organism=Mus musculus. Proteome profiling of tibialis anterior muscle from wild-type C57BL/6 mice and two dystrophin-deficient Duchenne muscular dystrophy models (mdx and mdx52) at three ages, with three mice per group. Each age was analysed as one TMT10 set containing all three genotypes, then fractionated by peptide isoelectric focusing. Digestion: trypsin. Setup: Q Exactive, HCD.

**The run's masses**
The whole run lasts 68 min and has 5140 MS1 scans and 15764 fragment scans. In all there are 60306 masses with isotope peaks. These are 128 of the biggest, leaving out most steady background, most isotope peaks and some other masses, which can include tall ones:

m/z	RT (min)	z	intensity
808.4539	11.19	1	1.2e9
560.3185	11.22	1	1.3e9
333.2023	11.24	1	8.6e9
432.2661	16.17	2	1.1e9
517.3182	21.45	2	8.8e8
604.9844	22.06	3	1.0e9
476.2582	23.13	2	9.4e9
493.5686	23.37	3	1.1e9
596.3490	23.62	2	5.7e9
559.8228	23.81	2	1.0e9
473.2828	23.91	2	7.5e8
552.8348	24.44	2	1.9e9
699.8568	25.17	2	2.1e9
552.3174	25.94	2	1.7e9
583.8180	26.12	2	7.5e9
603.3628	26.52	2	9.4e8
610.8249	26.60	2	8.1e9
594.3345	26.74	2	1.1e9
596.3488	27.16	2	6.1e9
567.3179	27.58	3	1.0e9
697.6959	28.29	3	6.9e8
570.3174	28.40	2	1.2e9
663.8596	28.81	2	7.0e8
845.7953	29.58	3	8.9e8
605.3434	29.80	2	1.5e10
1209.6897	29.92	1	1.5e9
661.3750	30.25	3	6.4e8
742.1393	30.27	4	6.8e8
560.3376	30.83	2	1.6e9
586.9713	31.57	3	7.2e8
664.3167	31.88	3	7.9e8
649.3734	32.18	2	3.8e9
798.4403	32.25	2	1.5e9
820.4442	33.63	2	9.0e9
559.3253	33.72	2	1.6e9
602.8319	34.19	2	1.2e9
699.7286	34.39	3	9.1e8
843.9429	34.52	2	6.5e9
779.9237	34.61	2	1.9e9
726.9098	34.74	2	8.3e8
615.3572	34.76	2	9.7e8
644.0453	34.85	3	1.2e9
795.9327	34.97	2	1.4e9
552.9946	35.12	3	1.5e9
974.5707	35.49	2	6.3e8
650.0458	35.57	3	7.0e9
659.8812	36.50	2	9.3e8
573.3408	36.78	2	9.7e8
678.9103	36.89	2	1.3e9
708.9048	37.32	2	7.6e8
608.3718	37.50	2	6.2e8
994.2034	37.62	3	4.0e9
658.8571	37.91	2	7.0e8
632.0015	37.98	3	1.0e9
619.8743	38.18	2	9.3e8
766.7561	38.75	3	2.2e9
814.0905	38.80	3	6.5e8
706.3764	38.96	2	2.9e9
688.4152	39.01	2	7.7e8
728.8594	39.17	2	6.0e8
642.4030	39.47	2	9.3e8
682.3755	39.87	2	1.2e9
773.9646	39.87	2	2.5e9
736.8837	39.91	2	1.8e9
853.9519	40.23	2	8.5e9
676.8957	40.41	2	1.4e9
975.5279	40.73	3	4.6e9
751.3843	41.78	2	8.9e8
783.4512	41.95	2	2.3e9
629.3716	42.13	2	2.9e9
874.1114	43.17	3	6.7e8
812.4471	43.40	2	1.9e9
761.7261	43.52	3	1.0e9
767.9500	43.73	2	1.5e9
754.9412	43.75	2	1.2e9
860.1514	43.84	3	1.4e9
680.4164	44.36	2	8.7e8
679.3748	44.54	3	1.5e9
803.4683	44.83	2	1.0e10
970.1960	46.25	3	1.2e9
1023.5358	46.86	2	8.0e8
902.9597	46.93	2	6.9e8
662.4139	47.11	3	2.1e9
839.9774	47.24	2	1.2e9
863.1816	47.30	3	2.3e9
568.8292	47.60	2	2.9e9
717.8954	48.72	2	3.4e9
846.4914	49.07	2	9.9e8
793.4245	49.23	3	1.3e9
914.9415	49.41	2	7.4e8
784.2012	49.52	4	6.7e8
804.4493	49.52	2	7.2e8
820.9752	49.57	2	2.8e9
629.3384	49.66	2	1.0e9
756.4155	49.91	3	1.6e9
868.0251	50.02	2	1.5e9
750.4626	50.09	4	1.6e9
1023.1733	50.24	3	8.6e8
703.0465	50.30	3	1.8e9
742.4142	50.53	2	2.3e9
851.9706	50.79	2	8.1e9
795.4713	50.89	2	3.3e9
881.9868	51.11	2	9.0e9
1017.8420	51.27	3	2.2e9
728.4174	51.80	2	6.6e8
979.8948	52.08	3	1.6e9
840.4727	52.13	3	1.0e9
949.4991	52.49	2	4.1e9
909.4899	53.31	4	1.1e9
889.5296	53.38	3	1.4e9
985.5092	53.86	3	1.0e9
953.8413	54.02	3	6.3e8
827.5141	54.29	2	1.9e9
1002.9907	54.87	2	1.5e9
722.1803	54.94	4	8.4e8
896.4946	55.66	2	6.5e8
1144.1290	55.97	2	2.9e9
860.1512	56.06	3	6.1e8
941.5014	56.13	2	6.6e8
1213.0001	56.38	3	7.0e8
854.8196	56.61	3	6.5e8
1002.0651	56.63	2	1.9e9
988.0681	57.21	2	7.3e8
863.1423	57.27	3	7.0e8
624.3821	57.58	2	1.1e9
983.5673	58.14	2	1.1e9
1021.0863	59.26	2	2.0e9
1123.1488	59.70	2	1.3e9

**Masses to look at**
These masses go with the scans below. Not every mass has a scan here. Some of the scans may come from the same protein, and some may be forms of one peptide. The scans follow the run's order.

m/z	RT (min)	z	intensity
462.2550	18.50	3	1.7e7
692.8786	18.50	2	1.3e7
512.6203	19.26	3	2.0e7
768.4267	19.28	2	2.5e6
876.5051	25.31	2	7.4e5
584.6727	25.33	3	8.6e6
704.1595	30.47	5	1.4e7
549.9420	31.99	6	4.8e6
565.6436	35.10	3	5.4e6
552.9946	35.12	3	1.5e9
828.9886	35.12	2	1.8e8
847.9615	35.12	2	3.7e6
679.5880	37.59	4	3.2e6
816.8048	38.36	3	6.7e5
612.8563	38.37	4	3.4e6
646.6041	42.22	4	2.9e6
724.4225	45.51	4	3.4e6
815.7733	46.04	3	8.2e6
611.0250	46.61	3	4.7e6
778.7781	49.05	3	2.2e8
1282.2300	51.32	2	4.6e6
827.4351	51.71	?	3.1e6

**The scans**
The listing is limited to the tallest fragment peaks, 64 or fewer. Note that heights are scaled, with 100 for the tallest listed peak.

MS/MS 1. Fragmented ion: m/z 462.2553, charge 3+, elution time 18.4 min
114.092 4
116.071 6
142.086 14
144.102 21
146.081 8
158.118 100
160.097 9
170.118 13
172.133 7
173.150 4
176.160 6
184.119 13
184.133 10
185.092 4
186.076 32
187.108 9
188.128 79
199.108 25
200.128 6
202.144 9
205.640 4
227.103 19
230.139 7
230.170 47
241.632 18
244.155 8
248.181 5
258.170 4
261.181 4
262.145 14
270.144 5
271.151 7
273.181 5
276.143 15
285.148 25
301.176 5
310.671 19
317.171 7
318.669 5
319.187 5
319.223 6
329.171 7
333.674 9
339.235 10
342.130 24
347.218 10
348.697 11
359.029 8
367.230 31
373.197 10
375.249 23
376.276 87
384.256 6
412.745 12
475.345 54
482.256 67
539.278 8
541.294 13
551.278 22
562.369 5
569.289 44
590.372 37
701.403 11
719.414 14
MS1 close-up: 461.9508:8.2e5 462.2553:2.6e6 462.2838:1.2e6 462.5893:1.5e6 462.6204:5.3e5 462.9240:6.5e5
Candidates, best first:
1. [+229.1629]-HDSPEDVK[+229.1629] 99%
From: Stress-induced-phosphoprotein 1 (Stip1, Q60864)
Fragment matches: 376.276 is y1+; 475.345 is y2+; 590.372 is y3+; 719.414 is y4+; 367.230 is b1+; 184.119 is b1++; 482.256 is b2+; 241.632 is b2++; 569.289 is b3+; 285.148 is b3++; 333.674 is b4++; 701.403 is y4-H2O+; 551.278 is b3-H2O+; 276.143 is b3-H2O++; 339.235 is a1+; 541.294 is a3+; 185.092 is SP internal; 199.108 is PE-CO internal; 227.103 is PE internal; 342.130 is PED internal; 230.170 is cleaved tag

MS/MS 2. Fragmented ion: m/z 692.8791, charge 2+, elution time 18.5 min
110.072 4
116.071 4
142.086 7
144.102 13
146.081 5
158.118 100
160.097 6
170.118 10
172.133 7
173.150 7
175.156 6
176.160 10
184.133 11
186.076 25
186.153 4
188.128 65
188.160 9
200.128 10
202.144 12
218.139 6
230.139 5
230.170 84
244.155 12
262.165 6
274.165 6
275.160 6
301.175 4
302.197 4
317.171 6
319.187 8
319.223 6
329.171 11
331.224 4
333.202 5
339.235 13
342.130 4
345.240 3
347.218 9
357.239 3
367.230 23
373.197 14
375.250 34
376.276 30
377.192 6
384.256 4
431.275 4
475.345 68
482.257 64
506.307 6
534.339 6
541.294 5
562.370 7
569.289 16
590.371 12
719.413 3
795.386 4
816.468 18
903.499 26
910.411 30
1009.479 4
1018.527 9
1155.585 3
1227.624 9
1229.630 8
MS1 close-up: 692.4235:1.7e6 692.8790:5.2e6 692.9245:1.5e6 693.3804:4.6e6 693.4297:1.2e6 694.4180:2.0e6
Same neutral mass as scan 1, in a different charge state and at about the same time. Shared peaks include that scan's b1+, b2+, b3+, y1+, y2+, y3+ and y4+.
Candidates, best first:
1. [+229.1629]-HDSPEDVK[+229.1629] 99%
From: Stress-induced-phosphoprotein 1 (Stip1, Q60864)
Fragment matches: 376.276 is y1+; 475.345 is y2+; 590.371 is y3+; 719.413 is y4+; 816.468 is y5+; 903.499 is y6+; 1018.527 is y7+; 367.230 is b1+; 482.257 is b2+; 569.289 is b3+; 795.386 is b5+; 910.411 is b6+; 1009.479 is b7+; 339.235 is a1+; 541.294 is a3+; 342.130 is PED internal; 110.072 is imm(H); 230.170 is cleaved tag

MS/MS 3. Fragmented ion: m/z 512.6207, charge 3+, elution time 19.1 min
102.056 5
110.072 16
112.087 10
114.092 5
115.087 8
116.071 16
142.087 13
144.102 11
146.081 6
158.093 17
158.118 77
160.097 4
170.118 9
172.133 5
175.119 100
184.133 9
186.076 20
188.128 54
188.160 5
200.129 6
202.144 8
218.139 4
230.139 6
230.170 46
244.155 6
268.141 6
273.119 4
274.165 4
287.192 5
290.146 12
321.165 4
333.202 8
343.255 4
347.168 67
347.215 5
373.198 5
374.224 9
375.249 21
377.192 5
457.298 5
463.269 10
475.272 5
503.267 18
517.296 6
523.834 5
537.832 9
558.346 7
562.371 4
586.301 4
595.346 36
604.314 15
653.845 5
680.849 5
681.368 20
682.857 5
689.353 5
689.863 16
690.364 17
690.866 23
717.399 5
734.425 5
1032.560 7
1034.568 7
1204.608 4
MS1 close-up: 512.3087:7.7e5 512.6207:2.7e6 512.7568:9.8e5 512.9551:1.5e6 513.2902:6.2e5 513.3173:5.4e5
Candidates, best first:
1. [+229.1629]-GSETLK[+229.1629]DGDR 99%
From: Obscurin (Obscn, A2AAJ9)
Fragment matches: 175.119 is y1+; 290.146 is y2+; 347.168 is y3+; 517.296 is y7++; 287.192 is b1+; 374.224 is b2+; 503.267 is b3+; 604.314 is b4+; 717.399 is b5+; 537.832 is b6++; 595.346 is b7++; 681.368 is b9++; 158.093 is y1-NH3+; 273.119 is y2-NH3+; 586.301 is b4-H2O+; 475.272 is a3+; 102.056 is imm(E); 112.087 is imm(R-NH3); 230.170 is cleaved tag

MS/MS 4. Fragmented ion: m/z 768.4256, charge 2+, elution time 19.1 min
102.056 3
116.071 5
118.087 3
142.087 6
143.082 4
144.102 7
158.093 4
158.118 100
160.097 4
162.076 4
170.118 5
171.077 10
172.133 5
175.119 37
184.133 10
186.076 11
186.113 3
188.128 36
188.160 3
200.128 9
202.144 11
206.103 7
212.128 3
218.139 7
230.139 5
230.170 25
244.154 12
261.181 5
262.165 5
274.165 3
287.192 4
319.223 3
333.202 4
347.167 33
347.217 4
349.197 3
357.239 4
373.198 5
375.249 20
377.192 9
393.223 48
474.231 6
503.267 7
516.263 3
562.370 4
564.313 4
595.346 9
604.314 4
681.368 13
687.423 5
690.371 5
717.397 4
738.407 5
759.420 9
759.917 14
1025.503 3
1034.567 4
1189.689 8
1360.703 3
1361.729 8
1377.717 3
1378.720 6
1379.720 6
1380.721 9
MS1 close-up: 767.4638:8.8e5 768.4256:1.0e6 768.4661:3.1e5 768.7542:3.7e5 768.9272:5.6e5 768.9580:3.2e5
Same neutral mass as scan 3, at another charge and at about the same time. The peaks in common include that scan's b1+, b3+, b4+, b5+, b7++, b9++, y1+ and y3+.
Candidates, best first:
1. [+229.1629]-GSETLK[+229.1629]DGDR 98%
From: Obscurin (Obscn, A2AAJ9)
Fragment matches: 175.119 is y1+; 347.167 is y3+; 287.192 is b1+; 503.267 is b3+; 604.314 is b4+; 717.397 is b5+; 1189.689 is b7+; 595.346 is b7++; 1361.729 is b9+; 681.368 is b9++; 158.093 is y1-NH3+; 759.420 is prec-H2O++; 759.917 is prec-NH3++; 687.423 is TLK[+229.1629]D internal; 102.056 is imm(E); 230.170 is cleaved tag

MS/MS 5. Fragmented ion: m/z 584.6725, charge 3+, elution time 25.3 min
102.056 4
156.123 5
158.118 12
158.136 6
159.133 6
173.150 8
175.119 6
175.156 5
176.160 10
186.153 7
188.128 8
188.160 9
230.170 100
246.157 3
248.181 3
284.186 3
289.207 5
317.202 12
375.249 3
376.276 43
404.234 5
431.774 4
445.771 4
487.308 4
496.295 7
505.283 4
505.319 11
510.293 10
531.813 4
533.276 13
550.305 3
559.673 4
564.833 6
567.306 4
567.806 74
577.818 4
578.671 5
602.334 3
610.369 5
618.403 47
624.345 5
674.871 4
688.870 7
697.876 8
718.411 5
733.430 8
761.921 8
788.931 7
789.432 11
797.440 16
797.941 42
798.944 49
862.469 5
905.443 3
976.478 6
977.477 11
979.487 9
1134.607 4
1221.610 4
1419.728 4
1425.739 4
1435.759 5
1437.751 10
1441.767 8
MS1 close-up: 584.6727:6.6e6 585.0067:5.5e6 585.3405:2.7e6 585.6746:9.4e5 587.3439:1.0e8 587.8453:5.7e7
Candidates, best first:
1. [+229.1629]-SSEK[+229.1629]EDLEK[+229.1629] 99%
From: Guanylate cyclase soluble subunit alpha-1 (Gucy1a1, Q9ERL9)
Fragment matches: 376.276 is y1+; 505.319 is y2+; 618.403 is y3+; 733.430 is y4+; 862.469 is y5+; 610.369 is y6++; 718.411 is y8++; 317.202 is b1+; 404.234 is b2+; 533.276 is b3+; 445.771 is b4++; 510.293 is b5++; 1134.607 is b6+; 567.806 is b6++; 624.345 is b7++; 688.870 is b8++; 487.308 is y2-H2O+; 289.207 is a1+; 505.283 is a3+; 578.671 is prec-H2O+++; 602.334 is K[+229.1629]ED internal; 102.056 is imm(E); 230.170 is cleaved tag

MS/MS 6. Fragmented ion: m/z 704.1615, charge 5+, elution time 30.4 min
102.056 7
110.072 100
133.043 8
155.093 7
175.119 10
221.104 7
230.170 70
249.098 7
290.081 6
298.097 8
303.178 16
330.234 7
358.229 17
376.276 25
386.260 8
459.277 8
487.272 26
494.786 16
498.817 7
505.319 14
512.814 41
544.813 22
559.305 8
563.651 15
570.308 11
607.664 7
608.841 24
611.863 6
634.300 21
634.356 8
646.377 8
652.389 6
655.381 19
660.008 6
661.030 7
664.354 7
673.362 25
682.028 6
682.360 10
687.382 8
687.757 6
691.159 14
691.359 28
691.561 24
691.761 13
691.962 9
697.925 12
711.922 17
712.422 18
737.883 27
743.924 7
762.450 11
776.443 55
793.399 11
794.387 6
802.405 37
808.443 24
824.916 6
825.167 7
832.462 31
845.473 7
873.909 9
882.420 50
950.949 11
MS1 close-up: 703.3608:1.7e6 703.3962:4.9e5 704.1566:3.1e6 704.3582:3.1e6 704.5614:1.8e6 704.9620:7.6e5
Candidates, best first:
1. [+229.1629]-QEM[+15.9949]PK[+229.1629]PTSLEHC[+57.0215]EEEVERPTEEK[+229.1629] as its M+1 isotope 95%
From: Cardiomyopathy-associated protein 5 (Cmya5, Q70KF4)
Fragment matches: 376.276 is y1+; 505.319 is y2+; 634.356 is y3+; 832.462 is y5+; 494.786 is y6++; 559.305 is y7++; 608.841 is y8++; 673.362 is y9++; 737.883 is y10++; 802.405 is y11++; 882.420 is y12++; 950.949 is y13++; 358.229 is b1+; 487.272 is b2+; 544.813 is b5++; 687.382 is b8++; 743.924 is b9++; 808.443 is b10++; 664.354 is y9-H2O++; 793.399 is y11-H2O++; 873.909 is y12-NH3++; 570.308 is b3-CH4SO+; 330.234 is a1+; 459.277 is a2+; 691.159 is prec-CH4SO^5; 290.081 is C[+57.0215]E internal; 298.097 is HC[+57.0215] internal; 102.056 is imm(E); 110.072 is imm(H); 133.043 is imm(C(cam)); 230.170 is cleaved tag; 691.359 is prec-CH4SO^5 isotope; 691.561 is prec-CH4SO^5 2nd isotope; 691.761 is prec-CH4SO^5 3rd isotope

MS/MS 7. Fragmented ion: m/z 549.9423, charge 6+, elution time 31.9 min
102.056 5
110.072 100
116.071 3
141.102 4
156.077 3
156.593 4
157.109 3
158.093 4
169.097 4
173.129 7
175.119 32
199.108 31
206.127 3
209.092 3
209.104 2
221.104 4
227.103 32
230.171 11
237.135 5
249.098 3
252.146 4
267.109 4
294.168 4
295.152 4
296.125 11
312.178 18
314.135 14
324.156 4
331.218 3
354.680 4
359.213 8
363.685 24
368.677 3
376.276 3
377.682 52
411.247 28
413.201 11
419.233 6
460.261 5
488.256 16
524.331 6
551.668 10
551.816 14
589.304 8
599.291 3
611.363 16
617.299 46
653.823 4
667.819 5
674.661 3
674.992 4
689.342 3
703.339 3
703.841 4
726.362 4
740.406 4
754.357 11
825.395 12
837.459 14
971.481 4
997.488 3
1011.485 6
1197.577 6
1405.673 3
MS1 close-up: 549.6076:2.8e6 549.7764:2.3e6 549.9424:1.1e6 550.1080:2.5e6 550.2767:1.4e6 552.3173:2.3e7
Candidates, best first:
1. [+229.1629]-EEEHAPESIVQREEEHAPEPESIVHR as its M+2 isotope 99%
From: a variant or close relative of Cardiomyopathy-associated protein 5 (Cmya5, Q70KF4)
Fragment matches: 175.119 is y1+; 312.178 is y2+; 156.593 is y2++; 411.247 is y3+; 206.127 is y3++; 524.331 is y4+; 611.363 is y5+; 740.406 is y6+; 837.459 is y7+; 419.233 is y7++; 359.213 is b1+; 488.256 is b2+; 617.299 is b3+; 754.357 is b4+; 377.682 is b4++; 825.395 is b5+; 413.201 is b5++; 1011.485 is b15++; 674.661 is b15+++; 157.109 is y1-H2O+; 158.093 is y1-NH3+; 294.168 is y2-H2O+; 295.152 is y2-NH3+; 599.291 is b3-H2O+; 368.677 is b4-H2O++; 331.218 is a1+; 460.261 is a2+; 589.304 is a3+; 726.362 is a4+; 141.102 is AP-CO internal; 169.097 is AP internal; 199.108 is PE-CO internal; 209.092 is PE-H2O internal; 209.104 is HA internal; 227.103 is PE internal; 237.135 is VH internal; 249.098 is EH-H2O internal; 267.109 is EH internal; 296.125 is PES-H2O internal; 314.135 is PES internal; 324.156 is PEP internal; 102.056 is imm(E); 110.072 is imm(H); 230.171 is cleaved tag; 674.992 is b15+++ isotope

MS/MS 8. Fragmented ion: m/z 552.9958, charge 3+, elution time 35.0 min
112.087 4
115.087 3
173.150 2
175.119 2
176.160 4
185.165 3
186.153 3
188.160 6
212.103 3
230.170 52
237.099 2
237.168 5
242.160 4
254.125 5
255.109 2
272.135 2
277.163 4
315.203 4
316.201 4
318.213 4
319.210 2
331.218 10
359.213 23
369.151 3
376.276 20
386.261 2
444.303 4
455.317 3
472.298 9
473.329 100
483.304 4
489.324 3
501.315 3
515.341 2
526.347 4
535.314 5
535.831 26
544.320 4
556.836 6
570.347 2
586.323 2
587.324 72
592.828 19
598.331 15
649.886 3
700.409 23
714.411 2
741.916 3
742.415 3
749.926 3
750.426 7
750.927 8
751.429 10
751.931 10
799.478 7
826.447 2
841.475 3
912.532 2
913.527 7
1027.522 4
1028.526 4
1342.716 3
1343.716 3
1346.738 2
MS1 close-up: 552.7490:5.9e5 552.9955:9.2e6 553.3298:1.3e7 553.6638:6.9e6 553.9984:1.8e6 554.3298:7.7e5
Candidates, best first:
1. [+229.1629]-EIDLVNRDPK[+229.1629] 99%
From: Caveolin-1 (Cav1, P49817) (or a close relative)
Fragment matches: 376.276 is y1+; 473.329 is y2+; 237.168 is y2++; 535.831 is y7++; 649.886 is y9++; 359.213 is b1+; 472.298 is b2+; 587.324 is b3+; 700.409 is b4+; 799.478 is b5+; 913.527 is b6+; 535.314 is b7++; 592.828 is b8++; 455.317 is y2-H2O+; 570.347 is y3-H2O+; 841.475 is y5-NH3+; 331.218 is a1+; 444.303 is a2+; 272.135 is RD internal; 483.304 is LVNR internal; 112.087 is imm(R-NH3); 230.170 is cleaved tag

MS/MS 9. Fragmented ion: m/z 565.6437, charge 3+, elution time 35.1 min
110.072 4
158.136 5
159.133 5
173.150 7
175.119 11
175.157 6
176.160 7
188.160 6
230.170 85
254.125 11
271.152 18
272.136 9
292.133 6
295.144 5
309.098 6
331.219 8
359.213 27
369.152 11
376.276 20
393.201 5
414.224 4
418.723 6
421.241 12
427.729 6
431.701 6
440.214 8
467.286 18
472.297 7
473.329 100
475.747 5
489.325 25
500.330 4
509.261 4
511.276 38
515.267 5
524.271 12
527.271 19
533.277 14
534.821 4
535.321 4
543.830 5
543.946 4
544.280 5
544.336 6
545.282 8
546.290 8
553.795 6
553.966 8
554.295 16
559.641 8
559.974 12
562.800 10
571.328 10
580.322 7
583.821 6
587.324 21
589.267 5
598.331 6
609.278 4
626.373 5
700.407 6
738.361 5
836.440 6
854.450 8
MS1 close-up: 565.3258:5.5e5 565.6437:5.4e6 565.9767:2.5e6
Candidates, best first: unknown

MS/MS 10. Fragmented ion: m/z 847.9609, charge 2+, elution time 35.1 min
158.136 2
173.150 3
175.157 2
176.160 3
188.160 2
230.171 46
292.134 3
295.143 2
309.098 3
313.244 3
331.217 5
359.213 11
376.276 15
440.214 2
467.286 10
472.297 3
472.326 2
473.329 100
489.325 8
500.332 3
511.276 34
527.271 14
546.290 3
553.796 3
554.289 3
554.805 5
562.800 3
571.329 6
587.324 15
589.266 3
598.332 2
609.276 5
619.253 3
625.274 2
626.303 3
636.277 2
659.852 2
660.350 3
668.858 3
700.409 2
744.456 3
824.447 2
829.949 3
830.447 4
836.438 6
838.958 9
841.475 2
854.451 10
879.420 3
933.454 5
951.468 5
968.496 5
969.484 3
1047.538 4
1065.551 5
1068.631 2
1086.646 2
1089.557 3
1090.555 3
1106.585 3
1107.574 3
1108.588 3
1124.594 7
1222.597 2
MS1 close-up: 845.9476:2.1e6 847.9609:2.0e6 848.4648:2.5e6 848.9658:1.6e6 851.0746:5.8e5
Candidates, best first: no reliable match

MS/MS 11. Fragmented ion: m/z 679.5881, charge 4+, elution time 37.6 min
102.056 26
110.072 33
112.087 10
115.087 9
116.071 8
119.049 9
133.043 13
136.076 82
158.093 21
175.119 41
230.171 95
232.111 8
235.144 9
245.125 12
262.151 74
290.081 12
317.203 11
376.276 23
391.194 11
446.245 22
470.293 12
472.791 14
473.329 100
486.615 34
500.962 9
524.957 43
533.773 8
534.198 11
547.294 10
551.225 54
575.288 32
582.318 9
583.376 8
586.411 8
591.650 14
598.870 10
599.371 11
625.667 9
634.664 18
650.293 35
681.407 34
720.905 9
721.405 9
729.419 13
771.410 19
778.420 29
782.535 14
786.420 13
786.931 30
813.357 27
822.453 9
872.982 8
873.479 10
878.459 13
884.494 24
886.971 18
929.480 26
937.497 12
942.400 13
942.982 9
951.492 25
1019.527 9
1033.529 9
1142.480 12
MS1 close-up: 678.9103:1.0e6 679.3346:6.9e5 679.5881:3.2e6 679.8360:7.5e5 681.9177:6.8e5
Candidates, best first:
1. [+229.1629]-RTLTVSGLREDDAEEYVC[+57.0215]ESR as its M+1 isotope 99%
From: Obscurin (Obscn, A2AAJ9)
Fragment matches: 175.119 is y1+; 262.151 is y2+; 391.194 is y3+; 551.225 is y4+; 650.293 is y5+; 813.357 is y6+; 942.400 is y7+; 1142.480 is y9+; 472.791 is b7++; 729.419 is b11++; 486.615 is b11+++; 786.931 is b12++; 524.957 is b12+++; 822.453 is b13++; 886.971 is b14++; 591.650 is b14+++; 951.492 is b15++; 634.664 is b15+++; 158.093 is y1-NH3+; 245.125 is y2-NH3+; 534.198 is y4-NH3+; 470.293 is b2-NH3+; 583.376 is b3-NH3+; 598.870 is b9-NH3++; 720.905 is b11-NH3++; 778.420 is b12-NH3++; 878.459 is b14-NH3++; 942.982 is b15-NH3++; 290.081 is C[+57.0215]E internal; 102.056 is imm(E); 112.087 is imm(R-NH3); 133.043 is imm(C(cam)); 136.076 is imm(Y); 230.171 is cleaved tag; 599.371 is b9-NH3++ isotope; 721.405 is b11-NH3++ isotope

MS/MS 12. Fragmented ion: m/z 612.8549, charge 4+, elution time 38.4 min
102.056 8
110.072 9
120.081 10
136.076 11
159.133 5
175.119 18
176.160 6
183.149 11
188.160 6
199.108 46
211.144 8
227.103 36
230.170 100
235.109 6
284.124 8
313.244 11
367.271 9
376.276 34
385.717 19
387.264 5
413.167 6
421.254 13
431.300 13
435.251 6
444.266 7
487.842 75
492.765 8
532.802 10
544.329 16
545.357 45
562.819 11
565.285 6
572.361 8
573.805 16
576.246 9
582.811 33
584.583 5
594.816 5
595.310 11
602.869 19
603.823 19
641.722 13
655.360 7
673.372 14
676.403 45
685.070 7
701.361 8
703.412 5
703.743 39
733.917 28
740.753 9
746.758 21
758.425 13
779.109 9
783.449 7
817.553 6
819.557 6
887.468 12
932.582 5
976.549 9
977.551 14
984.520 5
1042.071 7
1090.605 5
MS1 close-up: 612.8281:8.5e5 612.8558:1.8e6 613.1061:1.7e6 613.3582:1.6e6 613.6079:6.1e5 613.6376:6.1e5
Candidates, best first:
1. IPEGEK[+229.1629]VDFDDIQK[+229.1629]K[+229.1629] 99%
From: Troponin T, fast skeletal muscle (Tnnt3, Q9QZ47)
Fragment matches: 376.276 is y1+; 367.271 is y2++; 431.300 is y3++; 487.842 is y4++; 545.357 is y5++; 602.869 is y6++; 676.403 is y7++; 733.917 is y8++; 783.449 is y9++; 641.722 is y10+++; 703.743 is y12+++; 746.758 is y13+++; 779.109 is y14+++; 584.583 is y14++++; 211.144 is b2+; 183.149 is a2+; 284.124 is PEG internal; 413.167 is PEGE internal; 544.329 is GEK[+229.1629] internal; 572.361 is K[+229.1629]VD internal; 673.372 is EGEK[+229.1629] internal; 102.056 is imm(E); 120.081 is imm(F); 230.170 is cleaved tag

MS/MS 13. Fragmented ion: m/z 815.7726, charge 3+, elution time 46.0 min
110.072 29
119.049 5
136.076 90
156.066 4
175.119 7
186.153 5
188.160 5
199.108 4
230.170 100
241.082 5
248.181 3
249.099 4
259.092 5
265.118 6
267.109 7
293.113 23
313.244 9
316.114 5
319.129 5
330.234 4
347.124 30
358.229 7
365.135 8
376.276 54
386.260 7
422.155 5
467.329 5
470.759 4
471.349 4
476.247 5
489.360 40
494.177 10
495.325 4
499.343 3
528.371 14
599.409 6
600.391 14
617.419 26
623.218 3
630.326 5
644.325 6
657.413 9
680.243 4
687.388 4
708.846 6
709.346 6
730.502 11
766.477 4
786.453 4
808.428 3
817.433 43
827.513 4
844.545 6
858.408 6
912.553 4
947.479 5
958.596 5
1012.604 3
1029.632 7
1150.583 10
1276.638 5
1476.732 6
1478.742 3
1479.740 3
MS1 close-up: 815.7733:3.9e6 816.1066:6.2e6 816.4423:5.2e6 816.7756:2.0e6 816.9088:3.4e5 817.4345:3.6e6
Candidates, best first:
1. [+229.1629]-TYEEGLK[+100.0160]HEANNLQLK[+229.1629] 85%
2. something unlisted 15%
From: Stress-induced-phosphoprotein 1 (Stip1, Q60864)
Fragment matches: 376.276 is y1+; 489.360 is y2+; 617.419 is y3+; 730.502 is y4+; 844.545 is y5+; 958.596 is y6+; 1029.632 is y7+; 1150.583 is b7+; 644.325 is b8++; 708.846 is b9++; 858.408 is b12++; 471.349 is y2-H2O+; 599.409 is y3-H2O+; 600.391 is y3-NH3+; 827.513 is y5-NH3+; 1012.604 is y7-NH3+; 241.082 is EE-H2O internal; 249.099 is HE-H2O internal; 259.092 is EE internal; 265.118 is YE-CO internal; 267.109 is HE internal; 293.113 is YE internal; 316.114 is EEG internal; 422.155 is YEE internal; 110.072 is imm(H); 136.076 is imm(Y); 230.170 is cleaved tag; 709.346 is b9++ isotope

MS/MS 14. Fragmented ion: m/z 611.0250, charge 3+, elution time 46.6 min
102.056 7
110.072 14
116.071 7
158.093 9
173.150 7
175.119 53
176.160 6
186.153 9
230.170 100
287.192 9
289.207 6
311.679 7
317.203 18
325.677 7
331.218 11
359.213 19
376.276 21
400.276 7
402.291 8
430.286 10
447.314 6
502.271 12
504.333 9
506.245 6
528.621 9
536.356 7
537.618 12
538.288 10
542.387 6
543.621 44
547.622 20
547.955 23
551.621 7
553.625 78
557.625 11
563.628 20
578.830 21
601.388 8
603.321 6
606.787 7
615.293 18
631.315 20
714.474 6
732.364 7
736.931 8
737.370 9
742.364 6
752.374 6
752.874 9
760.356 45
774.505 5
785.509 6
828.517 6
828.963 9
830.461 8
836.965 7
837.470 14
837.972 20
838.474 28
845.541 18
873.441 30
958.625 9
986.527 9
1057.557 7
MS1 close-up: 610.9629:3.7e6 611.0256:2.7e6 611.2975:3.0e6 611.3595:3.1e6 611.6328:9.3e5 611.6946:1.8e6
Candidates, best first:
1. [+229.1629]-EE[+14.0157]EELIALK[+229.1629]ER 90%
From: Troponin T, fast skeletal muscle (Tnnt3, Q9QZ47)
Fragment matches: 175.119 is y1+; 331.218 is y3++; 774.505 is y4+; 845.541 is y5+; 958.625 is y6+; 536.356 is y7++; 736.931 is y10++; 359.213 is b1+; 502.271 is b2+; 631.315 is b3+; 760.356 is b4+; 873.441 is b5+; 986.527 is b6+; 1057.557 is b7+; 158.093 is y1-NH3+; 828.517 is y5-NH3+; 603.321 is a3+; 732.364 is a4+; 542.387 is ALK[+229.1629] internal; 102.056 is imm(E); 230.170 is cleaved tag

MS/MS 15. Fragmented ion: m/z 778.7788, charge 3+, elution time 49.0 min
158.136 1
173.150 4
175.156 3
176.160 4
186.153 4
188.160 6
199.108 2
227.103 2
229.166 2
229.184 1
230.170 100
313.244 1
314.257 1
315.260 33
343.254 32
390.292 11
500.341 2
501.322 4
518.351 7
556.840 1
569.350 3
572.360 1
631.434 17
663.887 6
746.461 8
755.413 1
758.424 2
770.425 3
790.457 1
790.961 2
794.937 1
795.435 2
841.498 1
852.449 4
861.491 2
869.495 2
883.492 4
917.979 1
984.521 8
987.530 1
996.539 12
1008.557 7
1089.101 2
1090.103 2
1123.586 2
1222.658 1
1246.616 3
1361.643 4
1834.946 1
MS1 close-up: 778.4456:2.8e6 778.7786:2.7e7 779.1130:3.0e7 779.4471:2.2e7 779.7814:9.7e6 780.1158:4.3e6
Candidates, best first: unidentified

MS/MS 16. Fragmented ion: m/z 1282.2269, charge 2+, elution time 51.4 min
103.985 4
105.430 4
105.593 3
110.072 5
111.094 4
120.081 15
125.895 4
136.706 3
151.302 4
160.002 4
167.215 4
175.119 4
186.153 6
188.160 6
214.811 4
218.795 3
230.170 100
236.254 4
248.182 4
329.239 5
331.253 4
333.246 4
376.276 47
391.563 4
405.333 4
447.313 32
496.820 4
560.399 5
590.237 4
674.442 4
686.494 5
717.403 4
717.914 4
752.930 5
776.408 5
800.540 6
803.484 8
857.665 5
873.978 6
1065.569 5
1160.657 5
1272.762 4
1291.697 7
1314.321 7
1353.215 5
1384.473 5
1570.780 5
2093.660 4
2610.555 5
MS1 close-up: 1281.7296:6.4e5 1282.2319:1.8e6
Candidates, best first: no confident match

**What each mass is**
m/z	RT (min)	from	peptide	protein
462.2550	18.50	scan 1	[+229.1629]-HDSPEDVK[+229.1629]	Stip1
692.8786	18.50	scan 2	[+229.1629]-HDSPEDVK[+229.1629]	Stip1
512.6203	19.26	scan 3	[+229.1629]-GSETLK[+229.1629]DGDR	Obscn
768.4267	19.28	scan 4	[+229.1629]-GSETLK[+229.1629]DGDR	Obscn
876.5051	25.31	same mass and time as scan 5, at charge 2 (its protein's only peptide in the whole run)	[+229.1629]-SSEK[+229.1629]EDLEK[+229.1629]	Gucy1a1 (rests on one peptide)
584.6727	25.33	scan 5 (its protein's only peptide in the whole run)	[+229.1629]-SSEK[+229.1629]EDLEK[+229.1629]	Gucy1a1 (rests on one peptide)
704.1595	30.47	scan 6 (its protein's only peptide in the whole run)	[+229.1629]-QEM[+15.9949]PK[+229.1629]PTSLEHC[+57.0215]EEEVERPTEEK[+229.1629] as its M+1 isotope	Cmya5 (rests on one peptide)
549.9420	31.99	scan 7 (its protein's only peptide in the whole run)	[+229.1629]-EEEHAPESIVQREEEHAPEPESIVHR as its M+2 isotope	a variant or close relative of Cmya5 (rests on one peptide)
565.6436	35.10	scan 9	unlabelled	-
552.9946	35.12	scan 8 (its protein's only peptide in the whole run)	[+229.1629]-EIDLVNRDPK[+229.1629]	Cav1 (or a close relative) (rests on one peptide)
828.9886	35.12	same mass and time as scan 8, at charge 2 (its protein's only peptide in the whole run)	[+229.1629]-EIDLVNRDPK[+229.1629]	Cav1 (or a close relative) (rests on one peptide)
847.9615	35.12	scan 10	unlabelled	-
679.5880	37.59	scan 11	[+229.1629]-RTLTVSGLREDDAEEYVC[+57.0215]ESR as its M+1 isotope	Obscn
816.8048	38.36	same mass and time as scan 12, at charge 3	IPEGEK[+229.1629]VDFDDIQK[+229.1629]K[+229.1629]	Tnnt3
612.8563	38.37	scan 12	IPEGEK[+229.1629]VDFDDIQK[+229.1629]K[+229.1629]	Tnnt3
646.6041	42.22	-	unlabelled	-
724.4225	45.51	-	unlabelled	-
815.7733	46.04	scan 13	[+229.1629]-TYEEGLK[+100.0160]HEANNLQLK[+229.1629]	Stip1
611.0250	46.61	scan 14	[+229.1629]-EE[+14.0157]EELIALK[+229.1629]ER	Tnnt3
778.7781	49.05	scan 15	unlabelled	-
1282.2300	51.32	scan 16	unlabelled	-
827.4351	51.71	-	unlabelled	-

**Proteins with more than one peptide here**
- Scans 1, 2 and 13: 2 peptides of Stress-induced-phosphoprotein 1 (Stip1, Q60864). These scans cover residues 94-109 and 479-486 of its 543 residues.
- Scans 3, 4 and 11: 2 peptides of Obscurin (Obscn, A2AAJ9). These scans cover residues 2296-2316 and 4004-4013 of its 8886 residues.
- Scans 6 and 7: 2 peptides of Cardiomyopathy-associated protein 5 (Cmya5, Q70KF4) or of its close relatives.
- Scans 12 and 14: 2 peptides of Troponin T, fast skeletal muscle (Tnnt3, Q9QZ47). These scans cover residues 62-76 and 99-109 of its 272 residues.